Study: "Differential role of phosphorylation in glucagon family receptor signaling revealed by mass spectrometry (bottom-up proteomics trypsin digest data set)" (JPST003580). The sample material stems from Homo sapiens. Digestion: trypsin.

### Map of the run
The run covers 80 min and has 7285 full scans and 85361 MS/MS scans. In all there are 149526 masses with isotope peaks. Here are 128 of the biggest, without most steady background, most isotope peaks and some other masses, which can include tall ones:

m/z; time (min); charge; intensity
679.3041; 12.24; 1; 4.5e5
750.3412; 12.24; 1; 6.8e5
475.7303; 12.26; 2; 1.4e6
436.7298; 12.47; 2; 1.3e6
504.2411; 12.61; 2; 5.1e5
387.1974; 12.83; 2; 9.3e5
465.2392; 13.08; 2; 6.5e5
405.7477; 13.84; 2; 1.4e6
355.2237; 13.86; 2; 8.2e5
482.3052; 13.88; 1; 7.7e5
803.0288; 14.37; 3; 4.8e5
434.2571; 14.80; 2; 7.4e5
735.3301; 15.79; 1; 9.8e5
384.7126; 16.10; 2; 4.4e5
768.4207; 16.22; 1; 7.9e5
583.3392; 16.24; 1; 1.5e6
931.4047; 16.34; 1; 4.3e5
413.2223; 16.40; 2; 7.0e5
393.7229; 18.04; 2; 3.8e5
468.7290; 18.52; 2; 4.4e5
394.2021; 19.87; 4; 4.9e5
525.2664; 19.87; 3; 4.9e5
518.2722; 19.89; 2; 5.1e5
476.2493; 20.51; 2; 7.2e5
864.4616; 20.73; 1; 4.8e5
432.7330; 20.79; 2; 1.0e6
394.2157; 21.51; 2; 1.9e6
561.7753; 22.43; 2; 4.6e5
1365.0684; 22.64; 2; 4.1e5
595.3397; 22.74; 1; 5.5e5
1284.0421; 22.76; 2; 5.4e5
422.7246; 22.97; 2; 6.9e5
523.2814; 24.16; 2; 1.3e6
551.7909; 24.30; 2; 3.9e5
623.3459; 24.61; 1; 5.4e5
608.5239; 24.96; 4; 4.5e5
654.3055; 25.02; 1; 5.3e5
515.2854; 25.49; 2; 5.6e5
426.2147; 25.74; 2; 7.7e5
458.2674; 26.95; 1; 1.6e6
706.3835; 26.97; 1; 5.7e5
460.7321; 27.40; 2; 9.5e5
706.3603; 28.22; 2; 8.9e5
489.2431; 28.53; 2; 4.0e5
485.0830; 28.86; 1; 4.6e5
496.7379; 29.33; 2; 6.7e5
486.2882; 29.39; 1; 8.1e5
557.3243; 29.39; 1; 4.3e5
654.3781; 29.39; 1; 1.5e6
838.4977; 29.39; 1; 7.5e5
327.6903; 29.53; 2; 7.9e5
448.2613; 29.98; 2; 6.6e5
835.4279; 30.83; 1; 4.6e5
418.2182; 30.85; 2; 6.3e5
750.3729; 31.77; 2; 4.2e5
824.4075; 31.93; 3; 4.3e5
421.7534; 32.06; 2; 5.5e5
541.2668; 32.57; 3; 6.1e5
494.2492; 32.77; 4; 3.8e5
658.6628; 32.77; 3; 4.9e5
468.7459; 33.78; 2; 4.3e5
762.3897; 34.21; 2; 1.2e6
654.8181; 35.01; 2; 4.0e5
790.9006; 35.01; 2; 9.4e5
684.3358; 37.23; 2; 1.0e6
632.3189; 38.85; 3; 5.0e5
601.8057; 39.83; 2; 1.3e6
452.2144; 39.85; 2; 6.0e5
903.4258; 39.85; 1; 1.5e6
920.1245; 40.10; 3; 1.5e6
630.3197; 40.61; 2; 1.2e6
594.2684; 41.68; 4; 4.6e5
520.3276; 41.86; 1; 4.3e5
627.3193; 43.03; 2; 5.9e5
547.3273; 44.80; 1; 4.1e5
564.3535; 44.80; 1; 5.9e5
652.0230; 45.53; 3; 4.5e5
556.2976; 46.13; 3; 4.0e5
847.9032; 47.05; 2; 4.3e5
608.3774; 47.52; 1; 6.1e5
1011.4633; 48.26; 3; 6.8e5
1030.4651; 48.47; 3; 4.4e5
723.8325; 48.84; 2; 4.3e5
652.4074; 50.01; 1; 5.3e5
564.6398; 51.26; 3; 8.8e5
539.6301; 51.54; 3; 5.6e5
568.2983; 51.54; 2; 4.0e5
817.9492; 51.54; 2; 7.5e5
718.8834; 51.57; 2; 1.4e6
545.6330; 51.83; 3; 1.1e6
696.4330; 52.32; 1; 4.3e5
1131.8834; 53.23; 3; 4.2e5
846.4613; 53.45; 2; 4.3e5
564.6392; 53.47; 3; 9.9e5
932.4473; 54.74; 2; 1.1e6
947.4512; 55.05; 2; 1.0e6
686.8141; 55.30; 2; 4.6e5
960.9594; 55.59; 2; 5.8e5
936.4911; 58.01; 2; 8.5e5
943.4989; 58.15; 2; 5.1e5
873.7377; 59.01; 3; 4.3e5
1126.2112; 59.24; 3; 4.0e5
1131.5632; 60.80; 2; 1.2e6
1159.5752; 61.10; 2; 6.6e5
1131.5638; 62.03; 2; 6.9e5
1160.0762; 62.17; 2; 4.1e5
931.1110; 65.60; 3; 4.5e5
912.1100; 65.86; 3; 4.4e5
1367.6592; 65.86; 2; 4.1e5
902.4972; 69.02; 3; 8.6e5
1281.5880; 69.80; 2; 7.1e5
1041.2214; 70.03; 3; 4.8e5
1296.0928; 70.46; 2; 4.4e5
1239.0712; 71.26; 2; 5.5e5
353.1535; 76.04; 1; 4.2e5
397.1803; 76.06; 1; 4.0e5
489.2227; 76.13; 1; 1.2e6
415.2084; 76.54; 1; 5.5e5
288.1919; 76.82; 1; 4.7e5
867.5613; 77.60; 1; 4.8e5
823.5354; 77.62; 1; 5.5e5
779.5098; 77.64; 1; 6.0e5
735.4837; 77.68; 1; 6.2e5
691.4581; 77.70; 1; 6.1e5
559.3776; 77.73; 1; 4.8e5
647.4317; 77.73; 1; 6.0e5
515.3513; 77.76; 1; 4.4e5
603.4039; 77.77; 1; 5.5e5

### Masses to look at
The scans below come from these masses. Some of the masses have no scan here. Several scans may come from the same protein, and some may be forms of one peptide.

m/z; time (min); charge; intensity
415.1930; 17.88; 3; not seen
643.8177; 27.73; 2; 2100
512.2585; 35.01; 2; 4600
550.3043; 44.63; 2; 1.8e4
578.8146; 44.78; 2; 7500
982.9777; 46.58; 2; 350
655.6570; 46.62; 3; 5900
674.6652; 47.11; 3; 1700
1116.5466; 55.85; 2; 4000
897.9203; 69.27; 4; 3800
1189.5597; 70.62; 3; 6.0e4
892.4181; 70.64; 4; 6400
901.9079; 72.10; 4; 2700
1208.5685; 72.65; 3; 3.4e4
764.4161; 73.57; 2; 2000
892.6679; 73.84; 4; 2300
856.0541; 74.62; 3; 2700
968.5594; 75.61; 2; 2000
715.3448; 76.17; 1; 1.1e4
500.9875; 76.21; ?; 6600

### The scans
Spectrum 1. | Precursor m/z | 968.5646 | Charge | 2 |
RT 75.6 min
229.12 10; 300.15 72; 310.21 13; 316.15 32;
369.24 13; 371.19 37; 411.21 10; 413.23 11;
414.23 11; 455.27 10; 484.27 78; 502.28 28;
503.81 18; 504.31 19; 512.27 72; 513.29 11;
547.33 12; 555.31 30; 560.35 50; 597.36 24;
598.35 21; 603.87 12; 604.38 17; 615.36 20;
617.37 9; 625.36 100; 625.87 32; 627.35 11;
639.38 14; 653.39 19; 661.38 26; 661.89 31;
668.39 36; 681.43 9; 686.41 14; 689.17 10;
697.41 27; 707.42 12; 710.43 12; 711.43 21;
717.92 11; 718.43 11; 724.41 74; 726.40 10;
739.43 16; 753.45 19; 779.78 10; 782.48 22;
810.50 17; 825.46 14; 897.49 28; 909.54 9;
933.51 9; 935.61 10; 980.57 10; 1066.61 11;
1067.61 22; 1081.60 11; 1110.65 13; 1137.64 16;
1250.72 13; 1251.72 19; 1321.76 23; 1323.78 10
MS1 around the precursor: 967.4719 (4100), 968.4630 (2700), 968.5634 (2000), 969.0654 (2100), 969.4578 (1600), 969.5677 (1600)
What it could be:
- DLSPVIVTQLALAIADLAL (secure, 99%)
Source protein: Transportin-3 (TNPO3, Q9Y5L0)
Peak identities:
229.12 10 b2; 300.15 72 internal IAD; 310.21 13 internal PVI; 316.15 32 b3;
369.24 13 internal LALA; 371.19 37 internal AIAD; 411.21 10 n/a; 413.23 11 y4-18;
414.23 11 internal TQLA; 455.27 10 n/a; 484.27 78 y5-18; 502.28 28 y5;
503.81 18 n/a; 504.31 19 n/a; 512.27 72 b5; 513.29 11 n/a;
547.33 12 n/a; 555.31 30 n/a; 560.35 50 n/a; 597.36 24 n/a;
598.35 21 n/a; 603.87 12 n/a; 604.38 17 n/a; 615.36 20 y6;
617.37 9 n/a; 625.36 100 b6; 625.87 32 n/a; 627.35 11 n/a;
639.38 14 n/a; 653.39 19 n/a; 661.38 26 n/a; 661.89 31 n/a;
668.39 36 y7-18; 681.43 9 n/a; 686.41 14 y7; 689.17 10 n/a;
697.41 27 n/a; 707.42 12 n/a; 710.43 12 n/a; 711.43 21 n/a;
717.92 11 n/a; 718.43 11 n/a; 724.41 74 b7; 726.40 10 n/a;
739.43 16 n/a; 753.45 19 n/a; 779.78 10 n/a; 782.48 22 n/a;
810.50 17 n/a; 825.46 14 b8; 897.49 28 n/a; 909.54 9 n/a;
933.51 9 n/a; 935.61 10 n/a; 980.57 10 n/a; 1066.61 11 b10;
1067.61 22 n/a; 1081.60 11 n/a; 1110.65 13 n/a; 1137.64 16 b11;
1250.72 13 b12; 1251.72 19 b12+i; 1321.76 23 b13; 1323.78 10 n/a

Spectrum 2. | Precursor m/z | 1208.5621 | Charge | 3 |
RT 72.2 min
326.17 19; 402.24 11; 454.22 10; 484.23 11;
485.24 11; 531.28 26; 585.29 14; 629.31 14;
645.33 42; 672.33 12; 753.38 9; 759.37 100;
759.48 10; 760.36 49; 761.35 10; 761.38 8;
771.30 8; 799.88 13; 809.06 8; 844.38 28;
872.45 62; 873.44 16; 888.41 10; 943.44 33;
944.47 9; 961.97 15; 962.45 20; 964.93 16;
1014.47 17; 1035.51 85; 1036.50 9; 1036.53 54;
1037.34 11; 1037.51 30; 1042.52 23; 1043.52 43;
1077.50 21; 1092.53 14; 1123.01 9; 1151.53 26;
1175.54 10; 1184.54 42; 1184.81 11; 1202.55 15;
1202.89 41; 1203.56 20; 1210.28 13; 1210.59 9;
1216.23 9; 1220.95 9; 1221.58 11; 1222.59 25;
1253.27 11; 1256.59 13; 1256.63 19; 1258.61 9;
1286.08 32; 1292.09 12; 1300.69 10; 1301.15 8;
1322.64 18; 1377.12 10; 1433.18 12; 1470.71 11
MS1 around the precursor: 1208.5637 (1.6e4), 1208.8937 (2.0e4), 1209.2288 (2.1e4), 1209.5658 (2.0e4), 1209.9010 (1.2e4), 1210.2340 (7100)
What it could be:
- [Carbamidomethyl]-TPEVTC[Carbamidomethyl]VVVDVSQDDPEVQFTWYINNEQVR (outside chance, 30%)
- anything else (favoured, 70%)
Peak identities:
326.17 19 internal PEV; 402.24 11 y3; 454.22 10 internal PEVQ; 484.23 11 b4;
485.24 11 n/a; 531.28 26 y4; 585.29 14 b5; 629.31 14 n/a;
645.33 42 y5; 672.33 12 n/a; 753.38 9 n/a; 759.37 100 y6;
759.48 10 n/a; 760.36 49 n/a; 761.35 10 n/a; 761.38 8 n/a;
771.30 8 n/a; 799.88 13 n/a; 809.06 8 n/a; 844.38 28 b7;
872.45 62 y7; 873.44 16 n/a; 888.41 10 n/a; 943.44 33 b8;
944.47 9 n/a; 961.97 15 y15^2; 962.45 20 n/a; 964.93 16 n/a;
1014.47 17 n/a; 1035.51 85 y8; 1036.50 9 n/a; 1036.53 54 n/a;
1037.34 11 n/a; 1037.51 30 n/a; 1042.52 23 b9; 1043.52 43 n/a;
1077.50 21 n/a; 1092.53 14 n/a; 1123.01 9 n/a; 1151.53 26 n/a;
1175.54 10 y19-18^2; 1184.54 42 y19^2; 1184.81 11 n/a; 1202.55 15 p-18^3;
1202.89 41 p-17^3; 1203.56 20 y9-18; 1210.28 13 n/a; 1210.59 9 n/a;
1216.23 9 n/a; 1220.95 9 n/a; 1221.58 11 y9; 1222.59 25 n/a;
1253.27 11 n/a; 1256.59 13 n/a; 1256.63 19 b11; 1258.61 9 n/a;
1286.08 32 n/a; 1292.09 12 n/a; 1300.69 10 n/a; 1301.15 8 n/a;
1322.64 18 y10; 1377.12 10 n/a; 1433.18 12 n/a; 1470.71 11 n/a

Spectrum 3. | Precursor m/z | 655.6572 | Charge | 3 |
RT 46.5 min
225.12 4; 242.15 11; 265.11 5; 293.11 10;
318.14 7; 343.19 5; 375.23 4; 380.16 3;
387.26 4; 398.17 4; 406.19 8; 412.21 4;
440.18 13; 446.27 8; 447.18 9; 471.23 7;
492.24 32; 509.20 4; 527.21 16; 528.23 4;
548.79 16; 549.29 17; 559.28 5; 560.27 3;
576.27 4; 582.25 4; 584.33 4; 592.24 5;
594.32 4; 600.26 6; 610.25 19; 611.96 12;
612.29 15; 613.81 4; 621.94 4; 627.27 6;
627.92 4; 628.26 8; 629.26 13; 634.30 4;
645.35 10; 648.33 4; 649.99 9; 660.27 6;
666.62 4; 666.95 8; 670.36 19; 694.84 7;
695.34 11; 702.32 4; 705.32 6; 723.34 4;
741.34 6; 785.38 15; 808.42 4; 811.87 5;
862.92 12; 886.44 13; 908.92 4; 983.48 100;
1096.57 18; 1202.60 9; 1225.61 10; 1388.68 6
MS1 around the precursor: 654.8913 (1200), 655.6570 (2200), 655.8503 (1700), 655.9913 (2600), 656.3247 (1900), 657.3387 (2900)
What it could be:
- IQTSFYELPTDSHASLR (secure, 99%)
Source protein: Transportin-3 (TNPO3, Q9Y5L0)
Peak identities:
225.12 4 b2-17; 242.15 11 b2; 265.11 5 internal YE-28; 293.11 10 internal YE;
318.14 7 n/a; 343.19 5 b3; 375.23 4 y3; 380.16 3 internal SFY-18;
387.26 4 n/a; 398.17 4 internal SFY; 406.19 8 internal YEL; 412.21 4 b4-18;
440.18 13 internal FYE; 446.27 8 y4; 447.18 9 n/a; 471.23 7 n/a;
492.24 32 y9^2; 509.20 4 n/a; 527.21 16 internal SFYE; 528.23 4 n/a;
548.79 16 y10^2; 549.29 17 y10^2+i; 559.28 5 b5-18; 560.27 3 b5-17;
576.27 4 n/a; 582.25 4 n/a; 584.33 4 n/a; 592.24 5 n/a;
594.32 4 n/a; 600.26 6 n/a; 610.25 19 n/a; 611.96 12 n/a;
612.29 15 n/a; 613.81 4 n/a; 621.94 4 n/a; 627.27 6 n/a;
627.92 4 n/a; 628.26 8 n/a; 629.26 13 n/a; 634.30 4 n/a;
645.35 10 n/a; 648.33 4 n/a; 649.99 9 p-17^3; 660.27 6 n/a;
666.62 4 n/a; 666.95 8 n/a; 670.36 19 y6; 694.84 7 y12^2;
695.34 11 y12^2+i; 702.32 4 n/a; 705.32 6 n/a; 723.34 4 b6-17;
741.34 6 n/a; 785.38 15 y7; 808.42 4 n/a; 811.87 5 n/a;
862.92 12 n/a; 886.44 13 y8; 908.92 4 n/a; 983.48 100 y9;
1096.57 18 y10; 1202.60 9 n/a; 1225.61 10 y11; 1388.68 6 y12

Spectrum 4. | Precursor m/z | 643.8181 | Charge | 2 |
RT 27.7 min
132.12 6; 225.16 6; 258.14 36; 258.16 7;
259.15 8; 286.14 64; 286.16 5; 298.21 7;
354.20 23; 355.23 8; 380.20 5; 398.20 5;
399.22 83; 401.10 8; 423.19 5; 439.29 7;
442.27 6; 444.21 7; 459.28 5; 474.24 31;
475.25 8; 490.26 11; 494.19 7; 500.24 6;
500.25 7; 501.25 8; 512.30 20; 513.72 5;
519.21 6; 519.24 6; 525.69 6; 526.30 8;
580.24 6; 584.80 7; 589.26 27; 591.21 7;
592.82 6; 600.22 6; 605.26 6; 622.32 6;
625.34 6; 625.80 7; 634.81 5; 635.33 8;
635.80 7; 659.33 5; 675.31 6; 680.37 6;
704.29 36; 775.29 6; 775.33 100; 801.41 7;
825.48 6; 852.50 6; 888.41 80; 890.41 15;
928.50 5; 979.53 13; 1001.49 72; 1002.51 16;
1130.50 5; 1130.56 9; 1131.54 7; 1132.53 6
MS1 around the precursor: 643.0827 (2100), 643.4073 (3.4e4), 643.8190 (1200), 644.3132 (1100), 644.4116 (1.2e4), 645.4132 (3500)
What it could be:
- DLGLETTSAHSR (favoured, 75%)
- anything else (outside chance, 25%)
Source protein: Protein FAM201A (FAM201A, Q5SY85), if the peptide is right
Peak identities:
132.12 6 n/a; 225.16 6 n/a; 258.14 36 a3; 258.16 7 n/a;
259.15 8 n/a; 286.14 64 b3; 286.16 5 n/a; 298.21 7 n/a;
354.20 23 n/a; 355.23 8 n/a; 380.20 5 y7^2; 398.20 5 n/a;
399.22 83 b4; 401.10 8 n/a; 423.19 5 n/a; 439.29 7 n/a;
442.27 6 n/a; 444.21 7 n/a; 459.28 5 n/a; 474.24 31 n/a;
475.25 8 n/a; 490.26 11 n/a; 494.19 7 n/a; 500.24 6 n/a;
500.25 7 n/a; 501.25 8 y9^2; 512.30 20 n/a; 513.72 5 n/a;
519.21 6 n/a; 519.24 6 n/a; 525.69 6 n/a; 526.30 8 n/a;
580.24 6 n/a; 584.80 7 n/a; 589.26 27 n/a; 591.21 7 n/a;
592.82 6 n/a; 600.22 6 n/a; 605.26 6 n/a; 622.32 6 n/a;
625.34 6 n/a; 625.80 7 n/a; 634.81 5 p-18^2; 635.33 8 n/a;
635.80 7 n/a; 659.33 5 n/a; 675.31 6 n/a; 680.37 6 n/a;
704.29 36 n/a; 775.29 6 n/a; 775.33 100 n/a; 801.41 7 n/a;
825.48 6 n/a; 852.50 6 n/a; 888.41 80 b9; 890.41 15 n/a;
928.50 5 n/a; 979.53 13 n/a; 1001.49 72 y9; 1002.51 16 n/a;
1130.50 5 n/a; 1130.56 9 n/a; 1131.54 7 n/a; 1132.53 6 n/a

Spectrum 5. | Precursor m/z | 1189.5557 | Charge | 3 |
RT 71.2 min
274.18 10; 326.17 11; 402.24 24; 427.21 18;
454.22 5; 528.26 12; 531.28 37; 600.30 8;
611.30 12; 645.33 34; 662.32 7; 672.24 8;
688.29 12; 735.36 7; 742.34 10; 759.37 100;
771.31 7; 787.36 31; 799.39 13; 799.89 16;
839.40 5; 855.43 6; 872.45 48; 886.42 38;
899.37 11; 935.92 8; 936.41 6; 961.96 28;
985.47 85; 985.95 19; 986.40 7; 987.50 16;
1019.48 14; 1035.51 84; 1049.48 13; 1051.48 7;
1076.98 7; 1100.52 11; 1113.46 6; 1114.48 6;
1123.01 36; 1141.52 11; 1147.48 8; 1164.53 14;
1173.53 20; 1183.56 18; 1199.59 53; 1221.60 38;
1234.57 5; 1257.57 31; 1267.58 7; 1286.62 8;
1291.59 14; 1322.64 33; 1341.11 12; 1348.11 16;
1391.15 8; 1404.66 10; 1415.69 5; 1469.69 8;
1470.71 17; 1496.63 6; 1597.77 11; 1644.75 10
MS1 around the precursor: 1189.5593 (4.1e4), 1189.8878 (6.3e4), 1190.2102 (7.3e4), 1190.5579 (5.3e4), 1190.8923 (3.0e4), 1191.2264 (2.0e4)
What it could be:
- TPEVTC[Carbamidomethyl]VVVDVSQDDPEVQFTWYINNEQVR (secure, 99%)
Peak identities:
274.18 10 y2; 326.17 11 internal PEV; 402.24 24 y3; 427.21 18 b4;
454.22 5 internal PEVQ; 528.26 12 b5; 531.28 37 y4; 600.30 8 n/a;
611.30 12 y9^2; 645.33 34 y5; 662.32 7 n/a; 672.24 8 n/a;
688.29 12 b6; 735.36 7 y11^2; 742.34 10 y6-17; 759.37 100 y6;
771.31 7 n/a; 787.36 31 b7; 799.39 13 y12^2; 799.89 16 y12^2+i;
839.40 5 n/a; 855.43 6 y7-17; 872.45 48 y7; 886.42 38 b8;
899.37 11 n/a; 935.92 8 n/a; 936.41 6 n/a; 961.96 28 y15^2;
985.47 85 n/a; 985.95 19 n/a; 986.40 7 n/a; 987.50 16 n/a;
1019.48 14 y16^2; 1035.51 84 y8; 1049.48 13 n/a; 1051.48 7 n/a;
1076.98 7 y17^2; 1100.52 11 b10; 1113.46 6 n/a; 1114.48 6 n/a;
1123.01 36 n/a; 1141.52 11 n/a; 1147.48 8 n/a; 1164.53 14 n/a;
1173.53 20 n/a; 1183.56 18 p-18^3; 1199.59 53 b11; 1221.60 38 y9;
1234.57 5 n/a; 1257.57 31 n/a; 1267.58 7 n/a; 1286.62 8 b12;
1291.59 14 y21^2; 1322.64 33 y10; 1341.11 12 y22^2; 1348.11 16 n/a;
1391.15 8 n/a; 1404.66 10 n/a; 1415.69 5 n/a; 1469.69 8 y11;
1470.71 17 n/a; 1496.63 6 n/a; 1597.77 11 y12; 1644.75 10 b15

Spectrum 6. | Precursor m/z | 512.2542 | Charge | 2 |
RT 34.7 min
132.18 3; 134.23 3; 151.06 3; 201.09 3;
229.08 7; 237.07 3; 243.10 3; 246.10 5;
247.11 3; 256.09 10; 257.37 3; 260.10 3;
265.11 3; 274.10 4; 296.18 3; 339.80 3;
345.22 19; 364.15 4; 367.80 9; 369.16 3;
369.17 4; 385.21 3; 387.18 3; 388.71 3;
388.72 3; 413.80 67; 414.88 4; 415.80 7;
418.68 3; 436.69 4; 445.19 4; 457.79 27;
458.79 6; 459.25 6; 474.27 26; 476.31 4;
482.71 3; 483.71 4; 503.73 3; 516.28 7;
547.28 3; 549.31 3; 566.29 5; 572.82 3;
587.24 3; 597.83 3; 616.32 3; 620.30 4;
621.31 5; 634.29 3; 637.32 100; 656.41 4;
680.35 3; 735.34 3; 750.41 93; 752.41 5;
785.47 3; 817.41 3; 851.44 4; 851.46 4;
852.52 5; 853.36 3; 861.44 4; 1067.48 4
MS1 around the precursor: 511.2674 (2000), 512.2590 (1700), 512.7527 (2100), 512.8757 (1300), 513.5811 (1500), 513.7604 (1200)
What it could be:
- DGTLASKM[Oxidation]GK (probable, 90%)
Source protein: Tetratricopeptide repeat protein 21B (TTC21B, Q7Z4L5)
Peak identities:
132.18 3 n/a; 134.23 3 n/a; 151.06 3 n/a; 201.09 3 n/a;
229.08 7 n/a; 237.07 3 n/a; 243.10 3 n/a; 246.10 5 a3;
247.11 3 n/a; 256.09 10 b3-18; 257.37 3 n/a; 260.10 3 n/a;
265.11 3 n/a; 274.10 4 b3; 296.18 3 n/a; 339.80 3 n/a;
345.22 19 n/a; 364.15 4 n/a; 367.80 9 n/a; 369.16 3 n/a;
369.17 4 b4-18; 385.21 3 n/a; 387.18 3 b4; 388.71 3 n/a;
388.72 3 n/a; 413.80 67 n/a; 414.88 4 n/a; 415.80 7 n/a;
418.68 3 n/a; 436.69 4 n/a; 445.19 4 n/a; 457.79 27 n/a;
458.79 6 n/a; 459.25 6 n/a; 474.27 26 n/a; 476.31 4 n/a;
482.71 3 n/a; 483.71 4 n/a; 503.73 3 p-17^2; 516.28 7 n/a;
547.28 3 n/a; 549.31 3 n/a; 566.29 5 y5; 572.82 3 n/a;
587.24 3 n/a; 597.83 3 n/a; 616.32 3 n/a; 620.30 4 y6-17;
621.31 5 n/a; 634.29 3 n/a; 637.32 100 y6; 656.41 4 n/a;
680.35 3 n/a; 735.34 3 n/a; 750.41 93 y7; 752.41 5 n/a;
785.47 3 n/a; 817.41 3 n/a; 851.44 4 n/a; 851.46 4 y8;
852.52 5 n/a; 853.36 3 n/a; 861.44 4 n/a; 1067.48 4 n/a

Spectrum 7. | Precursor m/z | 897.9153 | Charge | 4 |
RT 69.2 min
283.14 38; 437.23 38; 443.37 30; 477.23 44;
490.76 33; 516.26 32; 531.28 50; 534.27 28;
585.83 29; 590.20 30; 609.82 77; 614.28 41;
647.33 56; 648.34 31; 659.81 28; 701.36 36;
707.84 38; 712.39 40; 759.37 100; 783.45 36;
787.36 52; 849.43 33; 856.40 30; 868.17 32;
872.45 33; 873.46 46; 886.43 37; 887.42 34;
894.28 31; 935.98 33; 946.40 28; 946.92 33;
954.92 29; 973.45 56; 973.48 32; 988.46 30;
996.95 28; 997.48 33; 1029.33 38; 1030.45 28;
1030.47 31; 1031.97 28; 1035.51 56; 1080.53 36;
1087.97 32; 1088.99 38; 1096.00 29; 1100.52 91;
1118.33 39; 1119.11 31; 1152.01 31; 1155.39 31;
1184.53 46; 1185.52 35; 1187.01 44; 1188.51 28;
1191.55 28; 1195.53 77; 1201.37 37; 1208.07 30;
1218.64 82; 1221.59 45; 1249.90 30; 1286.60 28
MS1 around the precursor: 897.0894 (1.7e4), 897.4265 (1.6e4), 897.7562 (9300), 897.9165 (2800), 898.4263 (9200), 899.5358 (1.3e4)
What it could be:
- TPEVTC[Carbamidomethyl]VVVDVSQDDPEVQFTWYINNEQVR, carrying a sodium ion in place of a proton (+21.982 Da) at an undetermined site (uncertain, 40%)
- anything else (uncertain, 60%)
Peak identities:
283.14 38 n/a; 437.23 38 n/a; 443.37 30 n/a; 477.23 44 n/a;
490.76 33 n/a; 516.26 32 n/a; 531.28 50 y4; 534.27 28 n/a;
585.83 29 n/a; 590.20 30 n/a; 609.82 77 n/a; 614.28 41 n/a;
647.33 56 n/a; 648.34 31 n/a; 659.81 28 n/a; 701.36 36 n/a;
707.84 38 n/a; 712.39 40 n/a; 759.37 100 y6; 783.45 36 n/a;
787.36 52 b7; 849.43 33 n/a; 856.40 30 n/a; 868.17 32 n/a;
872.45 33 y7; 873.46 46 n/a; 886.43 37 b8; 887.42 34 n/a;
894.28 31 n/a; 935.98 33 n/a; 946.40 28 n/a; 946.92 33 n/a;
954.92 29 n/a; 973.45 56 n/a; 973.48 32 n/a; 988.46 30 n/a;
996.95 28 n/a; 997.48 33 n/a; 1029.33 38 n/a; 1030.45 28 n/a;
1030.47 31 y16^2; 1031.97 28 n/a; 1035.51 56 y8; 1080.53 36 n/a;
1087.97 32 y17^2; 1088.99 38 n/a; 1096.00 29 n/a; 1100.52 91 b10;
1118.33 39 n/a; 1119.11 31 n/a; 1152.01 31 y18^2; 1155.39 31 n/a;
1184.53 46 n/a; 1185.52 35 n/a; 1187.01 44 y19-17^2; 1188.51 28 n/a;
1191.55 28 n/a; 1195.53 77 y19^2; 1201.37 37 n/a; 1208.07 30 n/a;
1218.64 82 n/a; 1221.59 45 y9; 1249.90 30 n/a; 1286.60 28 b12

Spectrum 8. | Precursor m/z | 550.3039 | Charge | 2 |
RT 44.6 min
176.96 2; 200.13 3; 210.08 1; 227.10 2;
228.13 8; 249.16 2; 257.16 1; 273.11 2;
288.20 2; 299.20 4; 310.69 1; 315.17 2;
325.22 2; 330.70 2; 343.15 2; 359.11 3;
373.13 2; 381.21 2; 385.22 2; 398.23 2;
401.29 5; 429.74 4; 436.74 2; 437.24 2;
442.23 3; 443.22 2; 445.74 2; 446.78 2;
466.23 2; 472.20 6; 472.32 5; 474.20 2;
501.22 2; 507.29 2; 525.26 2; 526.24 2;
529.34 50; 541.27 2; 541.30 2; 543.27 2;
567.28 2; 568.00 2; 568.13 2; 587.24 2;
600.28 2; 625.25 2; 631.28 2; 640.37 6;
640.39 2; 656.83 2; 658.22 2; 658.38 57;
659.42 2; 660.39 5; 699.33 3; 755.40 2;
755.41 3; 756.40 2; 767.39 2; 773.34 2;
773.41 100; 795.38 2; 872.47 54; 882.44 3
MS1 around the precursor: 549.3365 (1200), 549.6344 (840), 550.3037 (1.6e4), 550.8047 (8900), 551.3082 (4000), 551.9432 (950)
What it could be:
- GGIVDEGALLR (secure, 99%)
Source protein: D-3-phosphoglycerate dehydrogenase (PHGDH, O43175)
Peak identities:
176.96 2 n/a; 200.13 3 a3; 210.08 1 n/a; 227.10 2 n/a;
228.13 8 b3; 249.16 2 n/a; 257.16 1 n/a; 273.11 2 n/a;
288.20 2 y2; 299.20 4 n/a; 310.69 1 n/a; 315.17 2 n/a;
325.22 2 n/a; 330.70 2 n/a; 343.15 2 n/a; 359.11 3 n/a;
373.13 2 n/a; 381.21 2 n/a; 385.22 2 n/a; 398.23 2 n/a;
401.29 5 y3; 429.74 4 n/a; 436.74 2 y8^2; 437.24 2 n/a;
442.23 3 b5; 443.22 2 n/a; 445.74 2 n/a; 446.78 2 n/a;
466.23 2 n/a; 472.20 6 n/a; 472.32 5 y4; 474.20 2 n/a;
501.22 2 n/a; 507.29 2 n/a; 525.26 2 n/a; 526.24 2 n/a;
529.34 50 y5; 541.27 2 n/a; 541.30 2 p-18^2; 543.27 2 n/a;
567.28 2 n/a; 568.00 2 n/a; 568.13 2 n/a; 587.24 2 n/a;
600.28 2 n/a; 625.25 2 n/a; 631.28 2 n/a; 640.37 6 y6-18;
640.39 2 n/a; 656.83 2 n/a; 658.22 2 n/a; 658.38 57 y6;
659.42 2 n/a; 660.39 5 n/a; 699.33 3 b8; 755.40 2 y7-18;
755.41 3 n/a; 756.40 2 n/a; 767.39 2 n/a; 773.34 2 n/a;
773.41 100 y7; 795.38 2 n/a; 872.47 54 y8; 882.44 3 n/a

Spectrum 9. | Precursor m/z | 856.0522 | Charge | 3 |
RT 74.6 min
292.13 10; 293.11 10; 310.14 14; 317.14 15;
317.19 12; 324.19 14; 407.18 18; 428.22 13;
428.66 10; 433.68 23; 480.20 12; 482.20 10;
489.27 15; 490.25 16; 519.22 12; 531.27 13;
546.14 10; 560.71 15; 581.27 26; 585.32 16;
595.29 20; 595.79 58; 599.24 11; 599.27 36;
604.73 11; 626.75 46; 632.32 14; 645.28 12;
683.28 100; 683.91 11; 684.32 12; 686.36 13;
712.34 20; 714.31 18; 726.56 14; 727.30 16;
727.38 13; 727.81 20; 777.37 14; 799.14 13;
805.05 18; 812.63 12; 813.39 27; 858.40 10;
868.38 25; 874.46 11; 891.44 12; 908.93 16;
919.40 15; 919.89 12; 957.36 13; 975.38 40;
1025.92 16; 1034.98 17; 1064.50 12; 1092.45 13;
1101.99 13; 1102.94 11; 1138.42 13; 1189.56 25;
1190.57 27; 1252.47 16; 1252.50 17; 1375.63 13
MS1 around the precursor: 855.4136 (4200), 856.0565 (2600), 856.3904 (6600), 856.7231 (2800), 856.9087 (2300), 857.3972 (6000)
What it could be:
- TPQNSADC[Carbamidomethyl]TYNLSSTLTLTSTQY (probable, 90%)
Peak identities:
292.13 10 y2-18; 293.11 10 y2-17; 310.14 14 y2; 317.14 15 n/a;
317.19 12 n/a; 324.19 14 n/a; 407.18 18 n/a; 428.22 13 n/a;
428.66 10 n/a; 433.68 23 n/a; 480.20 12 y4-18; 482.20 10 n/a;
489.27 15 n/a; 490.25 16 n/a; 519.22 12 n/a; 531.27 13 n/a;
546.14 10 n/a; 560.71 15 n/a; 581.27 26 b6-18; 585.32 16 n/a;
595.29 20 n/a; 595.79 58 n/a; 599.24 11 n/a; 599.27 36 b6;
604.73 11 n/a; 626.75 46 n/a; 632.32 14 n/a; 645.28 12 n/a;
683.28 100 n/a; 683.91 11 n/a; 684.32 12 n/a; 686.36 13 n/a;
712.34 20 y6; 714.31 18 b7; 726.56 14 n/a; 727.30 16 n/a;
727.38 13 n/a; 727.81 20 n/a; 777.37 14 n/a; 799.14 13 n/a;
805.05 18 n/a; 812.63 12 n/a; 813.39 27 y7; 858.40 10 n/a;
868.38 25 n/a; 874.46 11 n/a; 891.44 12 n/a; 908.93 16 n/a;
919.40 15 n/a; 919.89 12 n/a; 957.36 13 b9-18; 975.38 40 b9;
1025.92 16 n/a; 1034.98 17 n/a; 1064.50 12 n/a; 1092.45 13 n/a;
1101.99 13 n/a; 1102.94 11 n/a; 1138.42 13 b10; 1189.56 25 n/a;
1190.57 27 n/a; 1252.47 16 n/a; 1252.50 17 b11; 1375.63 13 n/a

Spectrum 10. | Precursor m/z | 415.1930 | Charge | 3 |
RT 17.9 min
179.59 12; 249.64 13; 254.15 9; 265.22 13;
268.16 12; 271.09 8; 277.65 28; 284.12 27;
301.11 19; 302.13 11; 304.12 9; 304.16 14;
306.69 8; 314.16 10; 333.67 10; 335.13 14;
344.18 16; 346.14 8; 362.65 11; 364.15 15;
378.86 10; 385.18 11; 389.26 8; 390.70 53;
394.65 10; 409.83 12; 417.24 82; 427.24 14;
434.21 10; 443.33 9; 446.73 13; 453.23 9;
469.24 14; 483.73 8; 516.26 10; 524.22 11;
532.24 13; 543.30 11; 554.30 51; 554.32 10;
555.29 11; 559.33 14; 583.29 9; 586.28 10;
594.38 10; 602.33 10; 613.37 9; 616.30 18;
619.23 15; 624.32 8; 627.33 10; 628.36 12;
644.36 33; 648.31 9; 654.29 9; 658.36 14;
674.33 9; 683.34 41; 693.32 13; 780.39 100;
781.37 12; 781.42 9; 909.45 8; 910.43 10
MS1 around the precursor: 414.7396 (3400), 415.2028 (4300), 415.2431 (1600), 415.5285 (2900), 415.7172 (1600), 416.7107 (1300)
What it could be:
- YNGEPEHIER (secure, 99%)
Source protein: Delta(14)-sterol reductase LBR (LBR, Q14739)
Peak identities:
179.59 12 n/a; 249.64 13 n/a; 254.15 9 n/a; 265.22 13 n/a;
268.16 12 n/a; 271.09 8 n/a; 277.65 28 y4^2; 284.12 27 internal GEP;
301.11 19 internal NGE; 302.13 11 n/a; 304.12 9 n/a; 304.16 14 y2;
306.69 8 n/a; 314.16 10 n/a; 333.67 10 n/a; 335.13 14 b3;
344.18 16 n/a; 346.14 8 n/a; 362.65 11 n/a; 364.15 15 internal PEH;
378.86 10 n/a; 385.18 11 n/a; 389.26 8 n/a; 390.70 53 y6^2;
394.65 10 n/a; 409.83 12 n/a; 417.24 82 y3; 427.24 14 n/a;
434.21 10 n/a; 443.33 9 n/a; 446.73 13 n/a; 453.23 9 n/a;
469.24 14 n/a; 483.73 8 y8^2; 516.26 10 n/a; 524.22 11 n/a;
532.24 13 y9-17^2; 543.30 11 n/a; 554.30 51 y4; 554.32 10 n/a;
555.29 11 n/a; 559.33 14 n/a; 583.29 9 n/a; 586.28 10 n/a;
594.38 10 n/a; 602.33 10 n/a; 613.37 9 n/a; 616.30 18 n/a;
619.23 15 n/a; 624.32 8 n/a; 627.33 10 n/a; 628.36 12 n/a;
644.36 33 n/a; 648.31 9 n/a; 654.29 9 n/a; 658.36 14 n/a;
674.33 9 n/a; 683.34 41 y5; 693.32 13 n/a; 780.39 100 y6;
781.37 12 n/a; 781.42 9 n/a; 909.45 8 y7; 910.43 10 n/a

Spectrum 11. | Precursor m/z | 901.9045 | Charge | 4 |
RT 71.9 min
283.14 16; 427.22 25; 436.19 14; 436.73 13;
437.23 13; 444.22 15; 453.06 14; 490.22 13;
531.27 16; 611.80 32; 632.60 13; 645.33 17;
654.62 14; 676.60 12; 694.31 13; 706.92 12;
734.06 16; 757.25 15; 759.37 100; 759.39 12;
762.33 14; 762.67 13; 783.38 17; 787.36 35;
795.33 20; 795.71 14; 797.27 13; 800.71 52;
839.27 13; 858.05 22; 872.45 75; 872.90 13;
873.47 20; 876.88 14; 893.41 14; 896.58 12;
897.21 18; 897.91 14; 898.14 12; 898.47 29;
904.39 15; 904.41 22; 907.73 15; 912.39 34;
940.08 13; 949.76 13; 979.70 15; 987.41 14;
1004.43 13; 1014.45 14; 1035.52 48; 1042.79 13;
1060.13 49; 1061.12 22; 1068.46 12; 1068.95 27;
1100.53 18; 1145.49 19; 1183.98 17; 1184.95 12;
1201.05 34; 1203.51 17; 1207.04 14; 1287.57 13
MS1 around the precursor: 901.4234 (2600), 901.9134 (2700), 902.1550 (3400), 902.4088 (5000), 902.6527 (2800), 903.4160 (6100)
What it could be:
- TPEVTC[Carbamidomethyl]VVVDVSQDDPEVQFTWYINNEQVR with a calcium ion in place of two protons (+37.947 Da); the site is not settled (uncertain, 40%)
- anything else (uncertain, 60%)
Peak identities:
283.14 16 n/a; 427.22 25 b4; 436.19 14 n/a; 436.73 13 y7^2;
437.23 13 n/a; 444.22 15 n/a; 453.06 14 n/a; 490.22 13 n/a;
531.27 16 n/a; 611.80 32 n/a; 632.60 13 n/a; 645.33 17 y5;
654.62 14 n/a; 676.60 12 n/a; 694.31 13 n/a; 706.92 12 n/a;
734.06 16 n/a; 757.25 15 n/a; 759.37 100 y6; 759.39 12 n/a;
762.33 14 n/a; 762.67 13 n/a; 783.38 17 n/a; 787.36 35 b7;
795.33 20 n/a; 795.71 14 n/a; 797.27 13 n/a; 800.71 52 n/a;
839.27 13 n/a; 858.05 22 n/a; 872.45 75 y7; 872.90 13 n/a;
873.47 20 n/a; 876.88 14 n/a; 893.41 14 n/a; 896.58 12 n/a;
897.21 18 n/a; 897.91 14 n/a; 898.14 12 n/a; 898.47 29 n/a;
904.39 15 n/a; 904.41 22 n/a; 907.73 15 n/a; 912.39 34 n/a;
940.08 13 n/a; 949.76 13 n/a; 979.70 15 n/a; 987.41 14 n/a;
1004.43 13 n/a; 1014.45 14 n/a; 1035.52 48 y8; 1042.79 13 n/a;
1060.13 49 n/a; 1061.12 22 n/a; 1068.46 12 n/a; 1068.95 27 n/a;
1100.53 18 b10; 1145.49 19 n/a; 1183.98 17 n/a; 1184.95 12 n/a;
1201.05 34 n/a; 1203.51 17 y19^2; 1207.04 14 n/a; 1287.57 13 n/a

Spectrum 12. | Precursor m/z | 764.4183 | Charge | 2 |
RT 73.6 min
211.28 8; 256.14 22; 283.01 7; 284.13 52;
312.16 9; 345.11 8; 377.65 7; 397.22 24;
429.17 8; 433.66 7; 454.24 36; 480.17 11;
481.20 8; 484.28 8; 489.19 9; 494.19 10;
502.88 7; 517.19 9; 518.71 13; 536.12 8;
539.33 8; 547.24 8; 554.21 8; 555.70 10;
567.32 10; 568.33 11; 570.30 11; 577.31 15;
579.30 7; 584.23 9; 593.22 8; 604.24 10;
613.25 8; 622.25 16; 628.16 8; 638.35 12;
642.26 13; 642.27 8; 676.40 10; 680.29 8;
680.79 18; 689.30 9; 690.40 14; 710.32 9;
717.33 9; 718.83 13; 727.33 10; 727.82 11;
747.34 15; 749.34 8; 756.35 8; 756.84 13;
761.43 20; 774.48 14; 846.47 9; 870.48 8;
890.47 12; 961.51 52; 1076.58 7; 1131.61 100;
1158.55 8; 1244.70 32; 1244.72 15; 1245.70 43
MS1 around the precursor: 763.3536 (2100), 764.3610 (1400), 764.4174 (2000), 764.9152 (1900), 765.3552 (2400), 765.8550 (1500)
What it could be:
- PWIGLAEALGTLMR (secure, 99%)
Source protein: D-3-phosphoglycerate dehydrogenase (PHGDH, O43175)
Peak identities:
211.28 8 n/a; 256.14 22 a2; 283.01 7 n/a; 284.13 52 b2;
312.16 9 n/a; 345.11 8 n/a; 377.65 7 n/a; 397.22 24 b3;
429.17 8 n/a; 433.66 7 n/a; 454.24 36 b4; 480.17 11 n/a;
481.20 8 n/a; 484.28 8 n/a; 489.19 9 n/a; 494.19 10 n/a;
502.88 7 n/a; 517.19 9 n/a; 518.71 13 n/a; 536.12 8 n/a;
539.33 8 n/a; 547.24 8 n/a; 554.21 8 n/a; 555.70 10 n/a;
567.32 10 b5; 568.33 11 n/a; 570.30 11 n/a; 577.31 15 y5;
579.30 7 n/a; 584.23 9 n/a; 593.22 8 n/a; 604.24 10 n/a;
613.25 8 n/a; 622.25 16 n/a; 628.16 8 n/a; 638.35 12 b6;
642.26 13 n/a; 642.27 8 n/a; 676.40 10 n/a; 680.29 8 n/a;
680.79 18 n/a; 689.30 9 n/a; 690.40 14 y6; 710.32 9 n/a;
717.33 9 n/a; 718.83 13 n/a; 727.33 10 n/a; 727.82 11 n/a;
747.34 15 n/a; 749.34 8 n/a; 756.35 8 n/a; 756.84 13 n/a;
761.43 20 y7; 774.48 14 n/a; 846.47 9 n/a; 870.48 8 n/a;
890.47 12 y8; 961.51 52 y9; 1076.58 7 n/a; 1131.61 100 y11;
1158.55 8 n/a; 1244.70 32 y12; 1244.72 15 n/a; 1245.70 43 y12+i

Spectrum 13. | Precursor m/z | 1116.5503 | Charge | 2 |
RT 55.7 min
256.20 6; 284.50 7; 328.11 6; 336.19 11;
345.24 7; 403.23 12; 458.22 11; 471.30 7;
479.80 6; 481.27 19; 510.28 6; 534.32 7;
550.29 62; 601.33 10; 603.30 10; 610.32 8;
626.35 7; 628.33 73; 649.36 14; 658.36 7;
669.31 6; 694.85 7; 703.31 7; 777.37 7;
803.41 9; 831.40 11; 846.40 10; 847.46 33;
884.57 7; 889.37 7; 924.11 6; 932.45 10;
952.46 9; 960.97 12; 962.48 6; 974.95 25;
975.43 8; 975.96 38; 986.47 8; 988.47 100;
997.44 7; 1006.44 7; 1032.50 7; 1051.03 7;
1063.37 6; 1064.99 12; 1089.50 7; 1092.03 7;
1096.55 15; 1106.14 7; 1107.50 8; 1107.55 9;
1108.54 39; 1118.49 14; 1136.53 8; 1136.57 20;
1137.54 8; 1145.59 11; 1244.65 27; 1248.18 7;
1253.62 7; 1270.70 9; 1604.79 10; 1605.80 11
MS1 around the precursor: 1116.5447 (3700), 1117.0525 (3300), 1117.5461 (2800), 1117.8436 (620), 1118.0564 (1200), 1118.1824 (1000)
What it could be:
- [Carbamidomethyl]-LLSQEPSNGISSDPTVFLDR (uncertain, 40%)
- anything else (uncertain, 60%)
Source protein: Transportin-3 (TNPO3, Q9Y5L0), if the peptide is right
Peak identities:
256.20 6 a2; 284.50 7 n/a; 328.11 6 n/a; 336.19 11 n/a;
345.24 7 n/a; 403.23 12 y3; 458.22 11 internal LSQE; 471.30 7 n/a;
479.80 6 n/a; 481.27 19 b4-18; 510.28 6 n/a; 534.32 7 n/a;
550.29 62 y4; 601.33 10 n/a; 603.30 10 n/a; 610.32 8 b5-18;
626.35 7 n/a; 628.33 73 b5; 649.36 14 y5; 658.36 7 n/a;
669.31 6 n/a; 694.85 7 n/a; 703.31 7 n/a; 777.37 7 n/a;
803.41 9 n/a; 831.40 11 n/a; 846.40 10 n/a; 847.46 33 y7;
884.57 7 n/a; 889.37 7 n/a; 924.11 6 n/a; 932.45 10 n/a;
952.46 9 n/a; 960.97 12 n/a; 962.48 6 y8; 974.95 25 y18^2;
975.43 8 n/a; 975.96 38 n/a; 986.47 8 n/a; 988.47 100 n/a;
997.44 7 n/a; 1006.44 7 n/a; 1032.50 7 y9-17; 1051.03 7 n/a;
1063.37 6 n/a; 1064.99 12 n/a; 1089.50 7 n/a; 1092.03 7 n/a;
1096.55 15 b10; 1106.14 7 n/a; 1107.50 8 n/a; 1107.55 9 p-18^2;
1108.54 39 n/a; 1118.49 14 n/a; 1136.53 8 n/a; 1136.57 20 y10;
1137.54 8 n/a; 1145.59 11 n/a; 1244.65 27 n/a; 1248.18 7 n/a;
1253.62 7 n/a; 1270.70 9 n/a; 1604.79 10 y15; 1605.80 11 y15+i

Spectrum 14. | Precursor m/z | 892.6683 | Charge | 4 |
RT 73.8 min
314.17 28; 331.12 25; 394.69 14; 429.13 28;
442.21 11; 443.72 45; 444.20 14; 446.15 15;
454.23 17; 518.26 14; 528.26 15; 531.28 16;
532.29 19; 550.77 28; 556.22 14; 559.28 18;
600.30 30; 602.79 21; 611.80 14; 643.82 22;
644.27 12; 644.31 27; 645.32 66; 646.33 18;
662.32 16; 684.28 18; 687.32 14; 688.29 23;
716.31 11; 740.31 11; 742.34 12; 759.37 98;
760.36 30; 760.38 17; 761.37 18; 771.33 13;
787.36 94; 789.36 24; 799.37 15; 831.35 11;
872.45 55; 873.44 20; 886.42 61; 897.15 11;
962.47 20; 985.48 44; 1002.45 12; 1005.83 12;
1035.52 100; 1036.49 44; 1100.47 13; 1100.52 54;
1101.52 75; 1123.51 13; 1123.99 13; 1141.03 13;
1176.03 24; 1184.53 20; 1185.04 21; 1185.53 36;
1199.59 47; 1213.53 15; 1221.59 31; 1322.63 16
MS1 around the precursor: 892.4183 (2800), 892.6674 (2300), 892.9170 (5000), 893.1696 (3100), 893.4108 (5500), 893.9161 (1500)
What it could be:
- TPEVTC[Carbamidomethyl]VVVDVSQDDPEVQFTWYINNEQVR picked at isotope +1 (probable, 85%)
- anything else (outside chance, 15%)
Peak identities:
314.17 28 y5-18^2; 331.12 25 n/a; 394.69 14 n/a; 429.13 28 n/a;
442.21 11 n/a; 443.72 45 n/a; 444.20 14 n/a; 446.15 15 internal SQDD;
454.23 17 internal PEVQ; 518.26 14 y8^2; 528.26 15 b5; 531.28 16 y4;
532.29 19 n/a; 550.77 28 n/a; 556.22 14 n/a; 559.28 18 n/a;
600.30 30 n/a; 602.79 21 y9-17^2; 611.80 14 n/a; 643.82 22 n/a;
644.27 12 n/a; 644.31 27 n/a; 645.32 66 y5; 646.33 18 n/a;
662.32 16 n/a; 684.28 18 n/a; 687.32 14 n/a; 688.29 23 b6;
716.31 11 n/a; 740.31 11 n/a; 742.34 12 y6-17; 759.37 98 y6;
760.36 30 n/a; 760.38 17 n/a; 761.37 18 n/a; 771.33 13 n/a;
787.36 94 b7; 789.36 24 n/a; 799.37 15 y12^2; 831.35 11 n/a;
872.45 55 y7; 873.44 20 n/a; 886.42 61 b8; 897.15 11 n/a;
962.47 20 n/a; 985.48 44 b9; 1002.45 12 n/a; 1005.83 12 n/a;
1035.52 100 y8; 1036.49 44 n/a; 1100.47 13 n/a; 1100.52 54 b10;
1101.52 75 b10+i; 1123.51 13 n/a; 1123.99 13 n/a; 1141.03 13 y18^2;
1176.03 24 y19-17^2; 1184.53 20 y19^2; 1185.04 21 n/a; 1185.53 36 n/a;
1199.59 47 b11; 1213.53 15 n/a; 1221.59 31 y9; 1322.63 16 y10

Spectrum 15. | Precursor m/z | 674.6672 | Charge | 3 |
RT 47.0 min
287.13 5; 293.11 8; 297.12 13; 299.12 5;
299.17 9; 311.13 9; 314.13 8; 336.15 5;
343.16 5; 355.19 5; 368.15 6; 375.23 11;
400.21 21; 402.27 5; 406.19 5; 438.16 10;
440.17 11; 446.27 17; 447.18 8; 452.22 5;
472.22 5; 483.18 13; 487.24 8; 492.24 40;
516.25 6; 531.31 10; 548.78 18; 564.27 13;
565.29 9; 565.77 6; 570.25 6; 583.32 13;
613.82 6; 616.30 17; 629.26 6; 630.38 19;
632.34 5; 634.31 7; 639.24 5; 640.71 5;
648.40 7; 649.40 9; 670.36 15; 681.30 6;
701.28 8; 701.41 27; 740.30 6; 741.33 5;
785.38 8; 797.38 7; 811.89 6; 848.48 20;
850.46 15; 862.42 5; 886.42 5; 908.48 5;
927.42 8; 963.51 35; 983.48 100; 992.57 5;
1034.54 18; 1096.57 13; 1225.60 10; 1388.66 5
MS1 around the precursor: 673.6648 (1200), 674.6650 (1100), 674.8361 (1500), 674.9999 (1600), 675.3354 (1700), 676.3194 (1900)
Compared with scan 3, this peptide measures about 57.03 Da heavier. The peaks in common include that scan's y7, y8, y9, y9^2, y10, y10^2, y11 and y12. Moved by the same mass: scan 3's b2 to 299.17, b3 to 400.21.
What it could be:
- [Carbamidomethyl]-IQTSFYELPTDSHASLR (favoured, 70%)
- anything else (outside chance, 30%)
Source protein: Transportin-3 (TNPO3, Q9Y5L0), if the peptide is right
Peak identities:
287.13 5 n/a; 293.11 8 internal YE; 297.12 13 n/a; 299.12 5 n/a;
299.17 9 b2; 311.13 9 internal FY; 314.13 8 internal PTD; 336.15 5 internal TSF;
343.16 5 n/a; 355.19 5 n/a; 368.15 6 n/a; 375.23 11 y3;
400.21 21 b3; 402.27 5 n/a; 406.19 5 n/a; 438.16 10 n/a;
440.17 11 internal FYE; 446.27 17 y4; 447.18 8 n/a; 452.22 5 n/a;
472.22 5 n/a; 483.18 13 n/a; 487.24 8 b4; 492.24 40 y9^2;
516.25 6 n/a; 531.31 10 n/a; 548.78 18 y10^2; 564.27 13 n/a;
565.29 9 n/a; 565.77 6 n/a; 570.25 6 n/a; 583.32 13 y5;
613.82 6 n/a; 616.30 17 b5-18; 629.26 6 n/a; 630.38 19 n/a;
632.34 5 n/a; 634.31 7 b5; 639.24 5 n/a; 640.71 5 n/a;
648.40 7 n/a; 649.40 9 n/a; 670.36 15 y6; 681.30 6 n/a;
701.28 8 n/a; 701.41 27 n/a; 740.30 6 n/a; 741.33 5 n/a;
785.38 8 y7; 797.38 7 b6; 811.89 6 y14^2; 848.48 20 n/a;
850.46 15 n/a; 862.42 5 y15^2; 886.42 5 y8; 908.48 5 n/a;
927.42 8 n/a; 963.51 35 n/a; 983.48 100 y9; 992.57 5 n/a;
1034.54 18 n/a; 1096.57 13 y10; 1225.60 10 y11; 1388.66 5 y12

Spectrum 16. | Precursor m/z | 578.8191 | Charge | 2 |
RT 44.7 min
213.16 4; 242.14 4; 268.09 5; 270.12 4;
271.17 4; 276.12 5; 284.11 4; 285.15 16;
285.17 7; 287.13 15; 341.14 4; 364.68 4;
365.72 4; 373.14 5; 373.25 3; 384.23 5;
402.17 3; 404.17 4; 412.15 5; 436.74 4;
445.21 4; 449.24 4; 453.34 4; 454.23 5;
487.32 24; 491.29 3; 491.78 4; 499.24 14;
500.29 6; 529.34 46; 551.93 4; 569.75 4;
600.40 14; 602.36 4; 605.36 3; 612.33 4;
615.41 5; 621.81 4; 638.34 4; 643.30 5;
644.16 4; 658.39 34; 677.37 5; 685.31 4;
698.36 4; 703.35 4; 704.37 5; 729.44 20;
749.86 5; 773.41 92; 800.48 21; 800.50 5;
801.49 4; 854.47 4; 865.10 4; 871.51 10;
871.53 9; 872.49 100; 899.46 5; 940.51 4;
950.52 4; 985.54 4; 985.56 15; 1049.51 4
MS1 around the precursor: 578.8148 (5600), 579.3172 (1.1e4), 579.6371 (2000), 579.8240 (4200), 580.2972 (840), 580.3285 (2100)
Against scan 8, the neutral mass is about 57.03 Da heavier. Recurring here: that scan's y5, y6, y7, y8 and y8^2.
What it could be:
- [Carbamidomethyl]-GGIVDEGALLR (favoured, 75%)
- anything else (outside chance, 25%)
Source protein: D-3-phosphoglycerate dehydrogenase (PHGDH, O43175), if the peptide is right
Peak identities:
213.16 4 n/a; 242.14 4 n/a; 268.09 5 n/a; 270.12 4 n/a;
271.17 4 y2-17; 276.12 5 n/a; 284.11 4 n/a; 285.15 16 b3;
285.17 7 n/a; 287.13 15 n/a; 341.14 4 n/a; 364.68 4 n/a;
365.72 4 n/a; 373.14 5 n/a; 373.25 3 n/a; 384.23 5 b4;
402.17 3 n/a; 404.17 4 n/a; 412.15 5 n/a; 436.74 4 y8^2;
445.21 4 n/a; 449.24 4 n/a; 453.34 4 n/a; 454.23 5 n/a;
487.32 24 n/a; 491.29 3 n/a; 491.78 4 n/a; 499.24 14 b5;
500.29 6 n/a; 529.34 46 y5; 551.93 4 n/a; 569.75 4 n/a;
600.40 14 n/a; 602.36 4 n/a; 605.36 3 n/a; 612.33 4 n/a;
615.41 5 n/a; 621.81 4 n/a; 638.34 4 n/a; 643.30 5 n/a;
644.16 4 n/a; 658.39 34 y6; 677.37 5 n/a; 685.31 4 b7;
698.36 4 n/a; 703.35 4 n/a; 704.37 5 n/a; 729.44 20 n/a;
749.86 5 n/a; 773.41 92 y7; 800.48 21 n/a; 800.50 5 n/a;
801.49 4 n/a; 854.47 4 y8-18; 865.10 4 n/a; 871.51 10 n/a;
871.53 9 n/a; 872.49 100 y8; 899.46 5 n/a; 940.51 4 n/a;
950.52 4 n/a; 985.54 4 n/a; 985.56 15 y9; 1049.51 4 n/a

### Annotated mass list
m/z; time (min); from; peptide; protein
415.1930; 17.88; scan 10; YNGEPEHIER; LBR
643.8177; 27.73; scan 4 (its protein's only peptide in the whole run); DLGLETTSAHSR (uncertain); FAM201A, if the peptide is right (rests on one peptide)
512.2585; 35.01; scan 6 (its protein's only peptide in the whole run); DGTLASKM[Oxidation]GK; TTC21B (rests on one peptide)
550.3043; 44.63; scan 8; GGIVDEGALLR; PHGDH
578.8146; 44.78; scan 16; [Carbamidomethyl]-GGIVDEGALLR (uncertain); PHGDH, if the peptide is right
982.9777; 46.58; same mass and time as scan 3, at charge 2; IQTSFYELPTDSHASLR; TNPO3
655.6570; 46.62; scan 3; IQTSFYELPTDSHASLR; TNPO3
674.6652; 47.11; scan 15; [Carbamidomethyl]-IQTSFYELPTDSHASLR (uncertain); TNPO3, if the peptide is right
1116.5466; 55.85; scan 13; [Carbamidomethyl]-LLSQEPSNGISSDPTVFLDR (only a guess); TNPO3, if the peptide is right
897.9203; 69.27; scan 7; TPEVTC[Carbamidomethyl]VVVDVSQDDPEVQFTWYINNEQVR with a sodium ion in place of a proton (+21.982 Da); the site is not settled (only a guess); -
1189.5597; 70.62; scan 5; TPEVTC[Carbamidomethyl]VVVDVSQDDPEVQFTWYINNEQVR; -
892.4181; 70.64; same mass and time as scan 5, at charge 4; TPEVTC[Carbamidomethyl]VVVDVSQDDPEVQFTWYINNEQVR; -
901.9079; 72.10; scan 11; TPEVTC[Carbamidomethyl]VVVDVSQDDPEVQFTWYINNEQVR + a calcium ion in place of two protons (+37.947 Da) (site open) (only a guess); -
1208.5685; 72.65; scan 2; [Carbamidomethyl]-TPEVTC[Carbamidomethyl]VVVDVSQDDPEVQFTWYINNEQVR (only a guess); -
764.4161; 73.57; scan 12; PWIGLAEALGTLMR; PHGDH
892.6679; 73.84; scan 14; TPEVTC[Carbamidomethyl]VVVDVSQDDPEVQFTWYINNEQVR picked at isotope +1; -
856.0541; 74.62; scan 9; TPQNSADC[Carbamidomethyl]TYNLSSTLTLTSTQY; -
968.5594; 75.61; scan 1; DLSPVIVTQLALAIADLAL; TNPO3
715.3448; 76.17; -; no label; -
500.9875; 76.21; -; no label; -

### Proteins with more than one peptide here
- Scans 1 and 3: 2 peptides of Transportin-3 (TNPO3, Q9Y5L0). These scans cover residues 71-87 and 99-117 of its 923 residues. Scans 13 and 15 may belong here too.
- Scans 8 and 12: 2 peptides of D-3-phosphoglycerate dehydrogenase (PHGDH, O43175). These scans cover residues 237-247 and 331-344 of its 533 residues. Scan 16 may belong here too.